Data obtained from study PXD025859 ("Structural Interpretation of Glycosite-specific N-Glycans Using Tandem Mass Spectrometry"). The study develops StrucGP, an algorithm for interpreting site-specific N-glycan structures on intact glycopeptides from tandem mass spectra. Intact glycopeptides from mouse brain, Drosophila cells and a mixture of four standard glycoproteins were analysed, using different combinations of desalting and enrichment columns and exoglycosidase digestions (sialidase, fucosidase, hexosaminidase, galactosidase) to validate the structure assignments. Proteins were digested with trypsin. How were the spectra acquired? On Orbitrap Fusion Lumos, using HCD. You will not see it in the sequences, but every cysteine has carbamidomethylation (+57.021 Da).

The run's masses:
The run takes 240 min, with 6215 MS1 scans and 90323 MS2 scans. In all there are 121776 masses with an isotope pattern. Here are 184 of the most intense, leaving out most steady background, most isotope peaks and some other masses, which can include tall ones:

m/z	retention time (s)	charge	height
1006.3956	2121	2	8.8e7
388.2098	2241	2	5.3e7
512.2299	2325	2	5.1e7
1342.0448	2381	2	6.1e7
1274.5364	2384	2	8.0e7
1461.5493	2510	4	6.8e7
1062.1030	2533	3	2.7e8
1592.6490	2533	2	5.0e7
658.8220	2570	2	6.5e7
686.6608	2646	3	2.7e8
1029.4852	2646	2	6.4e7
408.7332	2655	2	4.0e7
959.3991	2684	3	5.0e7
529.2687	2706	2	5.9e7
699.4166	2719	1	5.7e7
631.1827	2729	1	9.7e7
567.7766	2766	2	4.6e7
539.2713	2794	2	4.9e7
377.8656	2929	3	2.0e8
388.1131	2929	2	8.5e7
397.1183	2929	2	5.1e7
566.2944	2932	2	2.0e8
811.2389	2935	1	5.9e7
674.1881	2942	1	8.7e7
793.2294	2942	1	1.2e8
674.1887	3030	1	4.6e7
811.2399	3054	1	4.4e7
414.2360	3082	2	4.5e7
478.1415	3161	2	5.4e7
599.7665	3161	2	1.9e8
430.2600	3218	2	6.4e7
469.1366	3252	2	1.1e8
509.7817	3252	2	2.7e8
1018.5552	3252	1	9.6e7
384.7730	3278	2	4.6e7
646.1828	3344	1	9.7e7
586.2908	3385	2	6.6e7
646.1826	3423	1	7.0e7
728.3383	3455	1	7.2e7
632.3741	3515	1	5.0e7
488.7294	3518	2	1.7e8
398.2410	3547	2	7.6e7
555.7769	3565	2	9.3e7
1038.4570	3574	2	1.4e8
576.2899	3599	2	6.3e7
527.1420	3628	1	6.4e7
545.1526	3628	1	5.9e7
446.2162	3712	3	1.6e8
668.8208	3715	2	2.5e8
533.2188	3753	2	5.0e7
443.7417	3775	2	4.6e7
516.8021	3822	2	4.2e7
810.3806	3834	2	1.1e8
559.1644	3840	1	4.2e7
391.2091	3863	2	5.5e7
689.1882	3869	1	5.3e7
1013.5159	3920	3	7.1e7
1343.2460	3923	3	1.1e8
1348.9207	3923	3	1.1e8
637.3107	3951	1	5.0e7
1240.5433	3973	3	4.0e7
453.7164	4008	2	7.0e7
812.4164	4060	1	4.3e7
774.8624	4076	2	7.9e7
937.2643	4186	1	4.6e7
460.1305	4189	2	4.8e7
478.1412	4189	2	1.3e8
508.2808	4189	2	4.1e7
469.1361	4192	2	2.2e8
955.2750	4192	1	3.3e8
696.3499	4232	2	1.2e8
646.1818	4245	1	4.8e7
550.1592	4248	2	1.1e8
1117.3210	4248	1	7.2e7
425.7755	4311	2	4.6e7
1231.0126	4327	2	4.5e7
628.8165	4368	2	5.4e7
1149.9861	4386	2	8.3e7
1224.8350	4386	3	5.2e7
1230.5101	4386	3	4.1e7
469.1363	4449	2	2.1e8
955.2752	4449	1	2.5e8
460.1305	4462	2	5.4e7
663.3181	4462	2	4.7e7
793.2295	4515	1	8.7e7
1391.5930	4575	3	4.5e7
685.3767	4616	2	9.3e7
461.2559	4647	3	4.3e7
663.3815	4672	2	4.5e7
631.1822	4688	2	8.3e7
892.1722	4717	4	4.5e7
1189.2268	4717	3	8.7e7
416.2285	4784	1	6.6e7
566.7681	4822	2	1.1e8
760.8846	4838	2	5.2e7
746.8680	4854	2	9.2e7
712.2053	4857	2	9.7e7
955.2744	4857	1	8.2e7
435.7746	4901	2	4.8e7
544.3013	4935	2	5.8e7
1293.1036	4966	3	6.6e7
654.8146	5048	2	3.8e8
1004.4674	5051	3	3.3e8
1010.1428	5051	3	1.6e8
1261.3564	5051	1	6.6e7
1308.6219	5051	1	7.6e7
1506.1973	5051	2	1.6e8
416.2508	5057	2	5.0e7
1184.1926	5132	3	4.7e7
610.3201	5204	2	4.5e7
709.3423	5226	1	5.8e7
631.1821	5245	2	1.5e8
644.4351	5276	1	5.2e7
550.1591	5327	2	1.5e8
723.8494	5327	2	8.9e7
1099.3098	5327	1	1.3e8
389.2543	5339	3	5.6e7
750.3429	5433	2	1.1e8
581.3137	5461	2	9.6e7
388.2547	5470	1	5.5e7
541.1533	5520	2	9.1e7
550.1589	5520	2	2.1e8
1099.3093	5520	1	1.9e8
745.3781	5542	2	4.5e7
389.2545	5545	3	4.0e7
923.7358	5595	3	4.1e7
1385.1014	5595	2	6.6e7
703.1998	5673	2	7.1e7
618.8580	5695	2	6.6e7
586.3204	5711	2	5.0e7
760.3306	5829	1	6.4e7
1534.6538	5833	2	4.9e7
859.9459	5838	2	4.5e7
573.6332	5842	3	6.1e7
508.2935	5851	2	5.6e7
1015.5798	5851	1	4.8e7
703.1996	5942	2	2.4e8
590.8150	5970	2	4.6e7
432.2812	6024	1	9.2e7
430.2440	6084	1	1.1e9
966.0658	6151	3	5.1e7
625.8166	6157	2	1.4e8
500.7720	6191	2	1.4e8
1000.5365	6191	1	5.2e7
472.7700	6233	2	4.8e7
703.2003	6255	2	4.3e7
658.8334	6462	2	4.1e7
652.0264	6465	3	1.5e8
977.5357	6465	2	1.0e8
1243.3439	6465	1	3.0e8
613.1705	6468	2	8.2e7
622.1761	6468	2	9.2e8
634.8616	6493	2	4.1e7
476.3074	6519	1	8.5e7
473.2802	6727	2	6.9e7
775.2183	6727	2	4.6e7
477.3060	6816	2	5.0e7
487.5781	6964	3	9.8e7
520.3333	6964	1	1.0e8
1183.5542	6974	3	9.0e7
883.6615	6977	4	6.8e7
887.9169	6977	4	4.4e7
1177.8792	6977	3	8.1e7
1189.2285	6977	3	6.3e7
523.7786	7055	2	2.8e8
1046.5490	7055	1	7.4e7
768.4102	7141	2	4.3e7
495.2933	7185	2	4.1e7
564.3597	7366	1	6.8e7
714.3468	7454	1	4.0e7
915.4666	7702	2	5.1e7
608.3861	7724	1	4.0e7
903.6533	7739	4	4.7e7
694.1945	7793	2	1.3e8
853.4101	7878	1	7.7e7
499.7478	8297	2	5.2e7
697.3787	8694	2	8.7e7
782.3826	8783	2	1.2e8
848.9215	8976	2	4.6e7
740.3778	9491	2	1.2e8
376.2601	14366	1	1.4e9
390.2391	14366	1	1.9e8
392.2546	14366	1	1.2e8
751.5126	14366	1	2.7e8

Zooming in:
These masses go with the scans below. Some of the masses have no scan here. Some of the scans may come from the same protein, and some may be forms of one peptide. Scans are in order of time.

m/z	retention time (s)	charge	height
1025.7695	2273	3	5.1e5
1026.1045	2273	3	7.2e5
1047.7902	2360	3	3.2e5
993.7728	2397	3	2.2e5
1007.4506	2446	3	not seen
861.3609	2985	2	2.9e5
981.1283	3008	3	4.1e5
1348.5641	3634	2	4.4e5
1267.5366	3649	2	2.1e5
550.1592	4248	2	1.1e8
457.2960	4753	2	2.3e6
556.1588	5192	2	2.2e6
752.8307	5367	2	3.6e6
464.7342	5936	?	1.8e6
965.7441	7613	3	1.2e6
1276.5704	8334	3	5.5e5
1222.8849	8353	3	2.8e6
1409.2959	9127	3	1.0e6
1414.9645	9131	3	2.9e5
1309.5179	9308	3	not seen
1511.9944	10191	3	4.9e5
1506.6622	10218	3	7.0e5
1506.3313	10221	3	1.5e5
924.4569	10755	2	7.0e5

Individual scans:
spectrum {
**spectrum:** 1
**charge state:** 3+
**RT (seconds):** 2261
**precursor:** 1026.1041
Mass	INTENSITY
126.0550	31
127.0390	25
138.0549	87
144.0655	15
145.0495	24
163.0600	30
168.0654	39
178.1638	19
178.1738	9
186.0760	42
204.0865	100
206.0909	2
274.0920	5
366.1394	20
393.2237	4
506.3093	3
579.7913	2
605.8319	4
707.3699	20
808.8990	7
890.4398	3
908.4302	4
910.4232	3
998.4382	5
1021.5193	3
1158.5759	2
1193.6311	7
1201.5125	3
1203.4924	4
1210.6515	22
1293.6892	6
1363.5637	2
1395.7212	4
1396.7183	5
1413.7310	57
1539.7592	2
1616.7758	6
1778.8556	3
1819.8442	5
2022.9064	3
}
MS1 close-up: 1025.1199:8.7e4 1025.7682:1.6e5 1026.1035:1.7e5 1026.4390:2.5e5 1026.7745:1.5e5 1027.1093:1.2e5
Assignment: VGVHINNTQTK carrying about 1865 Da of N-glycan of unsettled composition, taking the precursor as the M+1 isotope peak
Match confidence: 0.90
Peak identities: 204.0865 -> HexNAc oxonium | 138.0549 -> HexNAc fragment oxonium | 1413.7310 -> Y1 | 186.0760 -> HexNAc-H2O oxonium | 168.0654 -> HexNAc-2H2O oxonium | 1210.6515 -> Y0 | 366.1394 -> HexHexNAc oxonium | 707.3699 -> Y1++ | 144.0655 -> HexNAc fragment oxonium | 808.8990 -> Y2++ | 393.2237 -> b4 | 605.8319 -> Y0++ | 506.3093 -> b5 | 1778.8556 -> Y3

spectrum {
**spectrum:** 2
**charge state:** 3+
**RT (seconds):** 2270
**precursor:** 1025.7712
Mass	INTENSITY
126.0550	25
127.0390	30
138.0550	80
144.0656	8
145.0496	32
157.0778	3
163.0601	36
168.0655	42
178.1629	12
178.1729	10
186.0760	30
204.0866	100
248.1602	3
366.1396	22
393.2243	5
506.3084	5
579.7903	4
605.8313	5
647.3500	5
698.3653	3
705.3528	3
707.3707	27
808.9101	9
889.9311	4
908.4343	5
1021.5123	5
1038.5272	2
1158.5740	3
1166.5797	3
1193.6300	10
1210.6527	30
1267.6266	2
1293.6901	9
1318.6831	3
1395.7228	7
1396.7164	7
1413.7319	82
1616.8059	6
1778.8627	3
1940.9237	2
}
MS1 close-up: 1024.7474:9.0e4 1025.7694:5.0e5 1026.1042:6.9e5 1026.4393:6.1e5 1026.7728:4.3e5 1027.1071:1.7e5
Assignment: VGVHIN[Glycan:HexNAc2Hex9]NTQTK
Match confidence: 0.90
Peak identities: 204.0866 -> HexNAc oxonium | 1413.7319 -> Y1 | 138.0550 -> HexNAc fragment oxonium | 168.0655 -> HexNAc-2H2O oxonium | 1210.6527 -> Y0 | 186.0760 -> HexNAc-H2O oxonium | 707.3707 -> Y1++ | 366.1396 -> HexHexNAc oxonium | 808.9101 -> Y2++ | 144.0656 -> HexNAc fragment oxonium | 1616.8059 -> Y2 | 605.8313 -> Y0++ | 393.2243 -> b4 | 506.3084 -> b5 | 889.9311 -> Y3++ | 1778.8627 -> Y3 | 705.3528 -> y6 | 248.1602 -> y2 | 1940.9237 -> Y4

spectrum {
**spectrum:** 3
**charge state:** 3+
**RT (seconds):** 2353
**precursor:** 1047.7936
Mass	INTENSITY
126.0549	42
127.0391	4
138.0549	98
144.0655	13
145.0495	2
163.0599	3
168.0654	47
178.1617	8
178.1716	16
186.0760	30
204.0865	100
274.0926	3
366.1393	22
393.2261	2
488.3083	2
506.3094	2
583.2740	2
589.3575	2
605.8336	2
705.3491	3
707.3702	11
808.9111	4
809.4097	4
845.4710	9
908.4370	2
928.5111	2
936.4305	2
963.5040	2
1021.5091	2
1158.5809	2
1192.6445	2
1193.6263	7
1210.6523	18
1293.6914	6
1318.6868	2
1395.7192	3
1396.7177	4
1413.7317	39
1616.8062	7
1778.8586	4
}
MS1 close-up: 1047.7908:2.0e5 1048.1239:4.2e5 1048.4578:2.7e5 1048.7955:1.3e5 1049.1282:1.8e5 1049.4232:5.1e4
Assignment: VGVHINNTQTK carrying about 1931 Da of N-glycan of unsettled composition
Match confidence: 0.90
Peak identities: 204.0865 -> HexNAc oxonium | 138.0549 -> HexNAc fragment oxonium | 168.0654 -> HexNAc-2H2O oxonium | 1413.7317 -> Y1 | 186.0760 -> HexNAc-H2O oxonium | 366.1393 -> HexHexNAc oxonium | 1210.6523 -> Y0 | 144.0655 -> HexNAc fragment oxonium | 707.3702 -> Y1++ | 1616.8062 -> Y2 | 809.4097 -> Y2++ 13C | 808.9111 -> Y2++ | 1778.8586 -> Y3 | 705.3491 -> y6 | 506.3094 -> b5 | 393.2261 -> b4 | 605.8336 -> Y0++ | 963.5040 -> b9

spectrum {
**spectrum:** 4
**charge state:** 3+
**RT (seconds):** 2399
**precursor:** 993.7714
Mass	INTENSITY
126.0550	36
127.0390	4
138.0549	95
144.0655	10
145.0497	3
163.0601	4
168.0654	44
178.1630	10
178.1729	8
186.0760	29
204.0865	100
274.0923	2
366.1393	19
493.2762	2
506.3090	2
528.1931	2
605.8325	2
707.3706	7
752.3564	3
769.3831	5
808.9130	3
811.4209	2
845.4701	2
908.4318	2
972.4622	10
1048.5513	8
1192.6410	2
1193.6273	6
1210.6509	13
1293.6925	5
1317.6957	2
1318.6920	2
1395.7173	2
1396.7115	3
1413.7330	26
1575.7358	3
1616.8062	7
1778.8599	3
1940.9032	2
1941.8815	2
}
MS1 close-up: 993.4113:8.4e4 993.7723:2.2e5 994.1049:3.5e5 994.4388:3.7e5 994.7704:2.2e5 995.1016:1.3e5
Assignment: unassigned

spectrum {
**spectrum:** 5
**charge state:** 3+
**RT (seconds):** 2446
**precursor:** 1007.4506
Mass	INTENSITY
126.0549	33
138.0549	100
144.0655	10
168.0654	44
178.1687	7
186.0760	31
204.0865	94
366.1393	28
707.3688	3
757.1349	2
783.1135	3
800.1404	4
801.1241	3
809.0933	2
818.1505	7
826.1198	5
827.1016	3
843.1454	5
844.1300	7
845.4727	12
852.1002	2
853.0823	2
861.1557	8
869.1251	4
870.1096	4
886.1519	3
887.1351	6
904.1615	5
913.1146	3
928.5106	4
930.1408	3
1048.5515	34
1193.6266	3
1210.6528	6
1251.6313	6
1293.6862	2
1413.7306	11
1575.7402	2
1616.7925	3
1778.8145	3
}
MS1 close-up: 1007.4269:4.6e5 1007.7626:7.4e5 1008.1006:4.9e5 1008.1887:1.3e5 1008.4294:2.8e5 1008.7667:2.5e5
Assignment: unidentified

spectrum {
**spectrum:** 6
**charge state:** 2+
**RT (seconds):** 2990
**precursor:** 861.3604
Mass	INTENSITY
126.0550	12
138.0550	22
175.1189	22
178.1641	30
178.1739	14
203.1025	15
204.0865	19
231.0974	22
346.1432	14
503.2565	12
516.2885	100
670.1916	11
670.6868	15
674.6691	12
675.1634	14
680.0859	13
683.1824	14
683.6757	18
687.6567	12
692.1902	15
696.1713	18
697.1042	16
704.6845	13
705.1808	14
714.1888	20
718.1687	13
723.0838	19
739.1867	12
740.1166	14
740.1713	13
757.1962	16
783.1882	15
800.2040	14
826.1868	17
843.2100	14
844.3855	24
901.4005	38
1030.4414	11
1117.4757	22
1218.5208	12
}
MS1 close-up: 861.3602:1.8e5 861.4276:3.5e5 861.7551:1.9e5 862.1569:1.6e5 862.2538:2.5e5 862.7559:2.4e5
Assignment: TEADSTSEGPEDEAQR
Match confidence: 0.99
Peak identities: 901.4005 -> y8 | 844.3855 -> y7 | 1117.4757 -> y10 | 175.1189 -> y1 | 231.0974 -> b2 | 203.1025 -> a2 | 1218.5208 -> y11 | 503.2565 -> y4 | 1030.4414 -> y9

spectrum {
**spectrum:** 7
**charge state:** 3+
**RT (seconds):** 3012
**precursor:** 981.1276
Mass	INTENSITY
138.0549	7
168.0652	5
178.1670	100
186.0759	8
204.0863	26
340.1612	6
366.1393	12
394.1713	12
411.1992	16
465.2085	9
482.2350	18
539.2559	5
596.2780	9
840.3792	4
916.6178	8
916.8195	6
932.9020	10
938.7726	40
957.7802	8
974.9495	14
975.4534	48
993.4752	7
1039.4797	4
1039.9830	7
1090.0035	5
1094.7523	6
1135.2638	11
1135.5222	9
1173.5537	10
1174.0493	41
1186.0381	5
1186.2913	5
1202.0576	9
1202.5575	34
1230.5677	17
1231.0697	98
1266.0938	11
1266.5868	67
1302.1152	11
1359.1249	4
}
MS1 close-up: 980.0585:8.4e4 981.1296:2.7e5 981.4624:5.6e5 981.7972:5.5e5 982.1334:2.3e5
Assignment: AGPNAAGGPATQPTAGGGSGSGSASGSASSGERPK
Match confidence: 0.60
Peak identities: 975.4534 -> precursor-NH3+++ | 482.2350 -> b6 | 1230.5677 -> y29++ | 411.1992 -> b5 | 974.9495 -> y23++ | 394.1713 -> b5-NH3 | 1266.0938 -> y30++ | 1173.5537 -> y27++ | 465.2085 -> b6-NH3 | 1202.0576 -> y28++ | 596.2780 -> b8 | 993.4752 -> b12 | 340.1612 -> b4 | 539.2559 -> b7 | 840.3792 -> y20++

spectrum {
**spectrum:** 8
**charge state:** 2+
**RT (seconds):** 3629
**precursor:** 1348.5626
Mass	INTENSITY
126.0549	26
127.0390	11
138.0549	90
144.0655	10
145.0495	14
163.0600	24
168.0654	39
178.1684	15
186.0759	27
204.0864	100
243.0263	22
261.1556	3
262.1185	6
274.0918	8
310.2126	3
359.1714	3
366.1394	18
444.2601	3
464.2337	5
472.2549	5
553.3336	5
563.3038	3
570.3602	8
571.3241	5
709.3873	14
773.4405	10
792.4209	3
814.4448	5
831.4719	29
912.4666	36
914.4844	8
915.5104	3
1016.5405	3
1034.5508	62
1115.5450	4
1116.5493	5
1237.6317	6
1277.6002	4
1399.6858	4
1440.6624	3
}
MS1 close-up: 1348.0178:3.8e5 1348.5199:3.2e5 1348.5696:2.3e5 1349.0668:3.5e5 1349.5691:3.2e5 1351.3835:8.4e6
Assignment: FNPIVNK carrying about 1865 Da of N-glycan of unsettled composition
Match confidence: 0.90
Peak identities: 204.0864 -> HexNAc oxonium | 138.0549 -> HexNAc fragment oxonium | 1034.5508 -> Y1 | 168.0654 -> HexNAc-2H2O oxonium | 831.4719 -> Y0 | 186.0759 -> HexNAc-H2O oxonium | 366.1394 -> HexHexNAc oxonium | 144.0655 -> HexNAc fragment oxonium | 570.3602 -> y5 | 1237.6317 -> Y2 | 262.1185 -> b2 | 571.3241 -> b5 | 472.2549 -> b4 | 553.3336 -> y5-NH3 | 1399.6858 -> Y3 | 310.2126 -> PIV internal | 359.1714 -> b3 | 444.2601 -> a4 | 261.1556 -> y2

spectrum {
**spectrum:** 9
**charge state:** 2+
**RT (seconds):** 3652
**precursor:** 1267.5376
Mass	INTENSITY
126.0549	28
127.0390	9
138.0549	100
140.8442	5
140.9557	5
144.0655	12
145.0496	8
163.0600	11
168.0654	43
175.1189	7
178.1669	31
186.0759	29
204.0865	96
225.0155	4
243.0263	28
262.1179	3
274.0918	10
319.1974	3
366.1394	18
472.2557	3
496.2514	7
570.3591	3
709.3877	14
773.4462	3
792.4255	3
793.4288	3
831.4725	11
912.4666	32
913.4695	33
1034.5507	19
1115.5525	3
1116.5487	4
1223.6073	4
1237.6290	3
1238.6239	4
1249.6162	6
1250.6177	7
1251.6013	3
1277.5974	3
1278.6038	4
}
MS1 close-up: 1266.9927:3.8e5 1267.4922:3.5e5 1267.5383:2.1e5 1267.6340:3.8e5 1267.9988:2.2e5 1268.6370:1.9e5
Assignment: FNPIVNK with an N-glycan of about 1703 Da, composition not settled
Match confidence: 0.90
Peak identities: 138.0549 -> HexNAc fragment oxonium | 204.0865 -> HexNAc oxonium | 168.0654 -> HexNAc-2H2O oxonium | 186.0759 -> HexNAc-H2O oxonium | 1034.5507 -> Y1 | 366.1394 -> HexHexNAc oxonium | 144.0655 -> HexNAc fragment oxonium | 831.4725 -> Y0 | 1238.6239 -> Y2 13C | 1237.6290 -> Y2 | 570.3591 -> y5 | 262.1179 -> b2 | 472.2557 -> b4

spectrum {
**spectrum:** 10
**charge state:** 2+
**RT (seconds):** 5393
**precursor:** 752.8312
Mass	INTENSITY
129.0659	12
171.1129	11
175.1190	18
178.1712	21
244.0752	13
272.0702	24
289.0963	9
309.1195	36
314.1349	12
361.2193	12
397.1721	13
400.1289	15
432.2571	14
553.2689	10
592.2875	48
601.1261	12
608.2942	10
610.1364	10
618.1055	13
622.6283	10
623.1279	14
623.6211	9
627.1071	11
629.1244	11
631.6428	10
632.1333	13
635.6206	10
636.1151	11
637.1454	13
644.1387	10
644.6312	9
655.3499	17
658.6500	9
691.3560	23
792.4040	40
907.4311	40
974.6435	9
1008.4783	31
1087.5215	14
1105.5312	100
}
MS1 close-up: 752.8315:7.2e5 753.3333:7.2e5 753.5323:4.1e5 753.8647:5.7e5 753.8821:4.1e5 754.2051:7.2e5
Assignment: [Gln->pyro-Glu]-QCQPTDTVCASVR
Match confidence: 0.99
Peak identities: 1105.5312 -> y10 | 592.2875 -> y5 | 792.4040 -> y7 | 907.4311 -> y8 | 1008.4783 -> y9 | 272.0702 -> b2 | 691.3560 -> y6 | 175.1190 -> y1 | 400.1289 -> b3 | 1087.5215 -> y10-H2O | 432.2571 -> y4 | 244.0752 -> a2 | 361.2193 -> y3 | 314.1349 -> PTD internal | 608.2942 -> y11-H2O++ | 553.2689 -> y10++ | 289.0963 -> CQ internal

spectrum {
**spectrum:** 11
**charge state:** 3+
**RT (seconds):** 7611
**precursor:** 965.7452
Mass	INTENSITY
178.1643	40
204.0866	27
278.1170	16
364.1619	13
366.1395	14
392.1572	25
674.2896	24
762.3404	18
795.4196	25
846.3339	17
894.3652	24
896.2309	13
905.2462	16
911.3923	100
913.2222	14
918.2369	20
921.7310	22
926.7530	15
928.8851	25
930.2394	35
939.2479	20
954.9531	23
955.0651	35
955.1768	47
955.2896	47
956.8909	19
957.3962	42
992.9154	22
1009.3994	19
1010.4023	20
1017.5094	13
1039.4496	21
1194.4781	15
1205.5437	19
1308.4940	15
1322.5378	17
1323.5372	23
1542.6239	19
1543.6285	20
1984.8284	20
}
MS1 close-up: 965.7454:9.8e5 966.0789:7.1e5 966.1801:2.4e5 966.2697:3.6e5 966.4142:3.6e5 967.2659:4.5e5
Assignment: SPEMSMQEDCIPDVAPMQTDEQTQK
Match confidence: 0.60
Peak identities: 1205.5437 -> y10 | 1308.4940 -> b11

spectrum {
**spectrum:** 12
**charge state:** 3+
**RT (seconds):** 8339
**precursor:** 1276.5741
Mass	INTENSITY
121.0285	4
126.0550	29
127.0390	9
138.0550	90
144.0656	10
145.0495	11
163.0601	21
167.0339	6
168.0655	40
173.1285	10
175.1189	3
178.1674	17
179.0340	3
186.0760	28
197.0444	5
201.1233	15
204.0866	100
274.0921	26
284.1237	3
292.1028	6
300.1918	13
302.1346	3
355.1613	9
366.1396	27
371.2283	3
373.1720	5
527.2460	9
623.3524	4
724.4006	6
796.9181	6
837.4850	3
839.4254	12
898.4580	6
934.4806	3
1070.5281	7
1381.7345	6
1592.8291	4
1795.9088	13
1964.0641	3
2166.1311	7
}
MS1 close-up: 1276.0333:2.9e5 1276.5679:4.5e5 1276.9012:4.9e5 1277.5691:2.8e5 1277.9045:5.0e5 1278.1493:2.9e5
Assignment: unassigned

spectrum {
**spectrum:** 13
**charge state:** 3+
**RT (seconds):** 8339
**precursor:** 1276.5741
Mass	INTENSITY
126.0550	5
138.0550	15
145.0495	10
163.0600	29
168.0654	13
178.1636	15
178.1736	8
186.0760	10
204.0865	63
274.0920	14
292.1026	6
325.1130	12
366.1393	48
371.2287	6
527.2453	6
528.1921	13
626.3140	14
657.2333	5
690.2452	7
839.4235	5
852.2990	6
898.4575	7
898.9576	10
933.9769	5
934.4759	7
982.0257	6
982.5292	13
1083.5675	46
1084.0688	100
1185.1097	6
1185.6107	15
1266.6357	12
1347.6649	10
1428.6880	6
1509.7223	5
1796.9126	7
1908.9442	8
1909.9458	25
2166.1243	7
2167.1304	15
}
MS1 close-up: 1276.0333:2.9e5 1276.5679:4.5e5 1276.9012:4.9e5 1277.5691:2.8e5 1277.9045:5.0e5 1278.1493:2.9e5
Assignment: unidentified

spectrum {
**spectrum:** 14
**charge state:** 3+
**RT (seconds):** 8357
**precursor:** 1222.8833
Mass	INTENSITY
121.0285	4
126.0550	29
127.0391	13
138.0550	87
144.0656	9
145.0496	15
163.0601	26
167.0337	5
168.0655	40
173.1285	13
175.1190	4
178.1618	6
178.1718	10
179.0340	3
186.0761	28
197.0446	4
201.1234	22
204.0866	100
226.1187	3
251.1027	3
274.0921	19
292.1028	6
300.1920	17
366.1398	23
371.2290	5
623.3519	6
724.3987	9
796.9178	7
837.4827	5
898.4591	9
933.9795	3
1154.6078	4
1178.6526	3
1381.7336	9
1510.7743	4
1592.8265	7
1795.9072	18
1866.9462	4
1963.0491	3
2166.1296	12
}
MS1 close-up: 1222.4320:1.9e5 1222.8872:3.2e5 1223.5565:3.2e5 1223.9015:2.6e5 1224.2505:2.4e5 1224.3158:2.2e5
Assignment: TVVAPSTEGGLNLTSTFLR carrying about 1703 Da of N-glycan of unsettled composition, taking the precursor as the M+1 isotope peak
Match confidence: 0.90
Peak identities: 204.0866 -> HexNAc oxonium | 138.0550 -> HexNAc fragment oxonium | 168.0655 -> HexNAc-2H2O oxonium | 186.0761 -> HexNAc-H2O oxonium | 366.1398 -> HexHexNAc oxonium | 201.1234 -> b2 | 300.1920 -> b3 | 173.1285 -> a2 | 2166.1296 -> Y1 | 144.0656 -> HexNAc fragment oxonium | 724.3987 -> y6 | 796.9178 -> y15++ | 1592.8265 -> y15 | 623.3519 -> y5 | 837.4827 -> y7 | 371.2290 -> b4 | 175.1190 -> y1 | 1510.7743 -> b16-H2O | 1178.6526 -> y11 | 1963.0491 -> Y0

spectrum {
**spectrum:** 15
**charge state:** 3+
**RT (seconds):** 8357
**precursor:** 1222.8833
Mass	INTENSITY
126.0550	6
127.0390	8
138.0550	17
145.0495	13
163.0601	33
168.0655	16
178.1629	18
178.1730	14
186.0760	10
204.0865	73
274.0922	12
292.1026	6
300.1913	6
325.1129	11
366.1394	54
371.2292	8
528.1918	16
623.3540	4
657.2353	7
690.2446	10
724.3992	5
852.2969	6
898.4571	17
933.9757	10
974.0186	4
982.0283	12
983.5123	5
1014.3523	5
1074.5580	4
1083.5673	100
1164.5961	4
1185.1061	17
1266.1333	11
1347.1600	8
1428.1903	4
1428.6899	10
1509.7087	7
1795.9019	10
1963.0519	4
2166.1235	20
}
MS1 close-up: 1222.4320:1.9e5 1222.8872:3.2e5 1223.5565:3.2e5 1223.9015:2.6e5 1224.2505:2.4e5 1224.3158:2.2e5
Assignment: TVVAPSTEGGLNLTSTFLR carrying about 1703 Da of N-glycan of unsettled composition, taking the precursor as the M+1 isotope peak
Match confidence: 0.90
Peak identities: 1083.5673 -> Y1++ | 204.0865 -> HexNAc oxonium | 366.1394 -> HexHexNAc oxonium | 2166.1235 -> Y1 | 1185.1061 -> Y2++ | 898.4571 -> Y4+++ | 138.0550 -> HexNAc fragment oxonium | 168.0655 -> HexNAc-2H2O oxonium | 528.1918 -> Hex2HexNAc oxonium | 982.0283 -> Y0++ | 1266.1333 -> Y3++ | 1428.6899 -> Y5++ 13C | 186.0760 -> HexNAc-H2O oxonium | 371.2292 -> b4 | 1347.1600 -> Y4++ | 300.1913 -> b3 | 724.3992 -> y6 | 623.3540 -> y5 | 1963.0519 -> Y0 | 1428.1903 -> Y5++

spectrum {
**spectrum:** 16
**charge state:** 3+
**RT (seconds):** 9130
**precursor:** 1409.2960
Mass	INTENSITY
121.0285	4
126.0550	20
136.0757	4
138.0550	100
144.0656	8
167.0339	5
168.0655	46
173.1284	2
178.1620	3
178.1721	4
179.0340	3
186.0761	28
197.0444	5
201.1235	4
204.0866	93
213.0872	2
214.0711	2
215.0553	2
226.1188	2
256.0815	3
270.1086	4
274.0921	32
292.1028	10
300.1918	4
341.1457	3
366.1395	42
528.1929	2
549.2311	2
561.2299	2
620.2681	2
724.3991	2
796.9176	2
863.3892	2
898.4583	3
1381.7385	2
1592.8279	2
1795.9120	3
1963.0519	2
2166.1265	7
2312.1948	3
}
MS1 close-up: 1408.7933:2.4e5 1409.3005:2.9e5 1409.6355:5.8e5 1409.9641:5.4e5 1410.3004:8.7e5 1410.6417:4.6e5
Assignment: TVVAPSTEGGLN[Glycan:HexNAc5Hex5Fuc1NeuAc1]LTSTFLR
Match confidence: 0.90
Peak identities: 138.0550 -> HexNAc fragment oxonium | 204.0866 -> HexNAc oxonium | 168.0655 -> HexNAc-2H2O oxonium | 366.1395 -> HexHexNAc oxonium | 274.0921 -> NeuAc-H2O oxonium | 186.0761 -> HexNAc-H2O oxonium | 292.1028 -> NeuAc oxonium | 144.0656 -> HexNAc fragment oxonium | 2166.1265 -> Y1 | 300.1918 -> b3 | 201.1235 -> b2 | 2312.1948 -> Y1+Fuc | 724.3991 -> y6 | 173.1284 -> a2 | 528.1929 -> Hex2HexNAc oxonium | 1592.8279 -> y15 | 796.9176 -> y15++ | 1963.0519 -> Y0

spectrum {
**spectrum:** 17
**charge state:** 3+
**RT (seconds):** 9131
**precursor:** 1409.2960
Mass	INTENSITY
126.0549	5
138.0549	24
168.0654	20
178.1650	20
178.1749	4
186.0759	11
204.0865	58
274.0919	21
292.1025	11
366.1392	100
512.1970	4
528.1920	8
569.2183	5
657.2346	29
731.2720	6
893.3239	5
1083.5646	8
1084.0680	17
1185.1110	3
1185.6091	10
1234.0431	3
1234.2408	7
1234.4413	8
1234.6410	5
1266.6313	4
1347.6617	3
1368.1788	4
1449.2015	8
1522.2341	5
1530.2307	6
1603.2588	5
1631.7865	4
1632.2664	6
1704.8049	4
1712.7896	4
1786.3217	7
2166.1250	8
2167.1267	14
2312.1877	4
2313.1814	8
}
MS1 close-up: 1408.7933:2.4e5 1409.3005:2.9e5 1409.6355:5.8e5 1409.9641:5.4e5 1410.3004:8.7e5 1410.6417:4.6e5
Assignment: unidentified

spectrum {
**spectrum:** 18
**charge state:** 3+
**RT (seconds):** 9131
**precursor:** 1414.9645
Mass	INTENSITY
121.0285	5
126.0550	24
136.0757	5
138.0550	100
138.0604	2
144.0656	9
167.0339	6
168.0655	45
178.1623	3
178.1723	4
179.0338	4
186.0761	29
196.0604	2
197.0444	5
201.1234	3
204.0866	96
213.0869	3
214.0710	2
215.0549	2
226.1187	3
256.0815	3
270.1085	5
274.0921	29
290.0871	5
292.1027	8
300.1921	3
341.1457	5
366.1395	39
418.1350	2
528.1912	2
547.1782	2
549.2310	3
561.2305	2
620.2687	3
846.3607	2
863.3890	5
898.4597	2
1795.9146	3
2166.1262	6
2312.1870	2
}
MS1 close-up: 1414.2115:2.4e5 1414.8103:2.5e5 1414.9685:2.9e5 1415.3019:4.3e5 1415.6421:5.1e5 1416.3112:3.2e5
Assignment: none found

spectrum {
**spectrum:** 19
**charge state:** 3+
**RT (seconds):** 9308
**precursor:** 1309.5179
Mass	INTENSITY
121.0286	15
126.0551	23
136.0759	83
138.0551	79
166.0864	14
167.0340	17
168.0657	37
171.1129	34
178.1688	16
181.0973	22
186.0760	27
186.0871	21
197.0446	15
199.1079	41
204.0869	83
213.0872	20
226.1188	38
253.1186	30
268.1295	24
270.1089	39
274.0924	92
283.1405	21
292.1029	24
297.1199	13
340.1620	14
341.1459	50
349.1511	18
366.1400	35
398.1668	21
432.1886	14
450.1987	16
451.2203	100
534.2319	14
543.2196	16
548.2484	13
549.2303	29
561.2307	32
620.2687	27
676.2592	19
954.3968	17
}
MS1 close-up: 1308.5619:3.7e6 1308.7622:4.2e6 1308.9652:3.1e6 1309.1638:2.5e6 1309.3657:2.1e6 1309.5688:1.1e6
Assignment: not identified

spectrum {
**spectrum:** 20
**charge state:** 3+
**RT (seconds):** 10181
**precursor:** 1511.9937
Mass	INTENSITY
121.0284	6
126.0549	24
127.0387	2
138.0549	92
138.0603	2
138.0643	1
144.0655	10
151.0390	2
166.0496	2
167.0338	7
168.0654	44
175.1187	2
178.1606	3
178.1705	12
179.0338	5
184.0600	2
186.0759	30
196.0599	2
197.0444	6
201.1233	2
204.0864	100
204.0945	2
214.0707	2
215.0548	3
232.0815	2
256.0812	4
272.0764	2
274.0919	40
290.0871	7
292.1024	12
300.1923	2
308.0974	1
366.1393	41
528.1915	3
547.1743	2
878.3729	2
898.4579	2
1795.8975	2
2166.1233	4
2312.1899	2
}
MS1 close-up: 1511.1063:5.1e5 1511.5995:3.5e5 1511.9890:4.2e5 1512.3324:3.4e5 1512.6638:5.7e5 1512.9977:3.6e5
Assignment: unknown

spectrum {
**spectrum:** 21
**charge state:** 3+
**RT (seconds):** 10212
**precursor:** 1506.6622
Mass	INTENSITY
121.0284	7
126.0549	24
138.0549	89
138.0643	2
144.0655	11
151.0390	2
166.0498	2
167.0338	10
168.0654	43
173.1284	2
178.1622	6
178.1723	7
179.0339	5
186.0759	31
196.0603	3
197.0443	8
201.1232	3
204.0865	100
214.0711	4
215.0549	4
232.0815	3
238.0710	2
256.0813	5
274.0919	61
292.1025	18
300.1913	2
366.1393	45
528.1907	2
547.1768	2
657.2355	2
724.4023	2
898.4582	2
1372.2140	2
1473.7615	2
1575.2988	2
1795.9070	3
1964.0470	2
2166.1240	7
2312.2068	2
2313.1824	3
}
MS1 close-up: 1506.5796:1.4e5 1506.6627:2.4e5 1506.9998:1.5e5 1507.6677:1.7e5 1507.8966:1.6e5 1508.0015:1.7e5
Assignment: no reliable match

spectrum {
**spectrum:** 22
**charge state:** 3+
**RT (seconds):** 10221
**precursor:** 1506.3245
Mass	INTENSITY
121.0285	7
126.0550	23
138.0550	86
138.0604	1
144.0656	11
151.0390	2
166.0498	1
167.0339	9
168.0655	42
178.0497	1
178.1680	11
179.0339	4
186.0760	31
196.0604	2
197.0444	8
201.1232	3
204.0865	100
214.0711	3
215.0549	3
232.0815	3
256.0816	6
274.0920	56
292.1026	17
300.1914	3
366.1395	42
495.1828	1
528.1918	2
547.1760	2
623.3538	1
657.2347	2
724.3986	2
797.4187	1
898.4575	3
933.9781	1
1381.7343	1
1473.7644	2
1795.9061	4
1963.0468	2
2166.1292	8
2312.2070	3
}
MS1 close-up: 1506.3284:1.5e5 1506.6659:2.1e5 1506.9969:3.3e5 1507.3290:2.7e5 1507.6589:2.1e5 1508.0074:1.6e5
Assignment: TVVAPSTEGGLN[Glycan:HexNAc5Hex5Fuc1NeuAc2]LTSTFLR
Match confidence: 0.90
Peak identities: 204.0865 -> HexNAc oxonium | 138.0550 -> HexNAc fragment oxonium | 274.0920 -> NeuAc-H2O oxonium | 366.1395 -> HexHexNAc oxonium | 168.0655 -> HexNAc-2H2O oxonium | 186.0760 -> HexNAc-H2O oxonium | 292.1026 -> NeuAc oxonium | 144.0656 -> HexNAc fragment oxonium | 2166.1292 -> Y1 | 201.1232 -> b2 | 2312.2070 -> Y1+Fuc | 300.1914 -> b3 | 898.4575 -> Y4+++ | 657.2347 -> HexHexNAcNeuAc oxonium | 1963.0468 -> Y0 | 528.1918 -> Hex2HexNAc oxonium | 724.3986 -> y6 | 623.3538 -> y5

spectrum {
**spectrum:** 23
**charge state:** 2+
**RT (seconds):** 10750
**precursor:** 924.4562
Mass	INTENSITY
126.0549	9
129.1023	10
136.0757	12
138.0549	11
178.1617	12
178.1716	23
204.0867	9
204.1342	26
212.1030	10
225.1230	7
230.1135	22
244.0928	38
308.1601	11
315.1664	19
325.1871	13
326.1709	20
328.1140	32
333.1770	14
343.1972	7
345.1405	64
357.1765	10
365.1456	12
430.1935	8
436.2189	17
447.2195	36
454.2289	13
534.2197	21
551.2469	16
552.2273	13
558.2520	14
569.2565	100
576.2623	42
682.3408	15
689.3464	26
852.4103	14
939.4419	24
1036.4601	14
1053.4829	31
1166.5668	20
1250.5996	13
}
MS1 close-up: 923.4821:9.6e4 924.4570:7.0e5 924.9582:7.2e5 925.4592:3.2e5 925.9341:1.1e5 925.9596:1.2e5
Assignment: [Gln->pyro-Glu]-QLTQDLLNSYIENEGK
Match confidence: 0.99
Peak identities: 569.2565 -> b5 | 345.1405 -> TQD internal | 576.2623 -> y5 | 244.0928 -> QD internal | 447.2195 -> y4 | 1053.4829 -> y9 | 204.1342 -> y2 | 689.3464 -> y6 | 939.4419 -> y8 | 230.1135 -> TQ internal | 326.1709 -> b3 | 1166.5668 -> y10 | 315.1664 -> y3-H2O | 436.2189 -> b4-H2O | 551.2469 -> b5-H2O | 682.3408 -> b6 | 852.4103 -> y7 | 558.2520 -> y5-H2O | 1036.4601 -> y9-NH3 | 333.1770 -> y3 | 454.2289 -> b4 | 325.1871 -> LTQ-H2O internal | 552.2273 -> b5-NH3 | 136.0757 -> imm(Y) | 365.1456 -> NSY internal | 308.1601 -> b3-H2O | 129.1023 -> y1-H2O | 212.1030 -> TQ-H2O internal | 357.1765 -> QDL internal | 430.1935 -> y4-NH3 | 225.1230 -> b2 | 343.1972 -> LTQ internal

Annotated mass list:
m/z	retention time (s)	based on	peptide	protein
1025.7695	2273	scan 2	VGVHIN[Glycan:HexNAc2Hex9]NTQTK	Cntnap2
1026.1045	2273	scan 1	VGVHINNTQTK, glycosylated (about 1865 Da of glycan, composition uncertain), taking the precursor as the M+1 isotope peak	Cntnap2
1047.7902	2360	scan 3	VGVHINNTQTK, glycosylated (about 1931 Da of glycan, composition uncertain)	Cntnap2
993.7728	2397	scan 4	unknown	-
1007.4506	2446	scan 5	unknown	-
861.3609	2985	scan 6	TEADSTSEGPEDEAQR	Inf2
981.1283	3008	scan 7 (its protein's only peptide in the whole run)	AGPNAAGGPATQPTAGGGSGSGSASGSASSGERPK (uncertain)	Kif3c, if the peptide is right (rests on one peptide)
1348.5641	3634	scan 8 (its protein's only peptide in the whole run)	FNPIVNK carrying about 1865 Da of N-glycan of unsettled composition	Kcnc1 (rests on one peptide)
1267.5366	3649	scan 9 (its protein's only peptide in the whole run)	FNPIVNK, glycosylated (about 1703 Da of glycan, composition uncertain)	Kcnc1 (rests on one peptide)
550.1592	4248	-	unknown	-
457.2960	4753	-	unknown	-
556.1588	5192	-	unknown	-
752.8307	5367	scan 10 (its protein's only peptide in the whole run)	[Gln->pyro-Glu]-QCQPTDTVCASVR	Ly6h (rests on one peptide)
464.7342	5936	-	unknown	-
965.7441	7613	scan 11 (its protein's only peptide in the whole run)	SPEMSMQEDCIPDVAPMQTDEQTQK (uncertain)	Oga, if the peptide is right (rests on one peptide)
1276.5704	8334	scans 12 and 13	unknown	-
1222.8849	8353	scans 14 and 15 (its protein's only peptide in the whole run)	TVVAPSTEGGLNLTSTFLR carrying about 1703 Da of N-glycan of unsettled composition, taking the precursor as the M+1 isotope peak	Ptgds (rests on one peptide)
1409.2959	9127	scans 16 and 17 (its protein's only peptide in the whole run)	TVVAPSTEGGLN[Glycan:HexNAc5Hex5Fuc1NeuAc1]LTSTFLR	Ptgds (rests on one peptide)
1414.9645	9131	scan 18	unknown	-
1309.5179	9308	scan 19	unknown	-
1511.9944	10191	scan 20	unknown	-
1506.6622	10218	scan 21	unknown	-
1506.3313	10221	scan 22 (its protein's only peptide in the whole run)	TVVAPSTEGGLN[Glycan:HexNAc5Hex5Fuc1NeuAc2]LTSTFLR	Ptgds (rests on one peptide)
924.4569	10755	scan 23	[Gln->pyro-Glu]-QLTQDLLNSYIENEGK	Hspa4l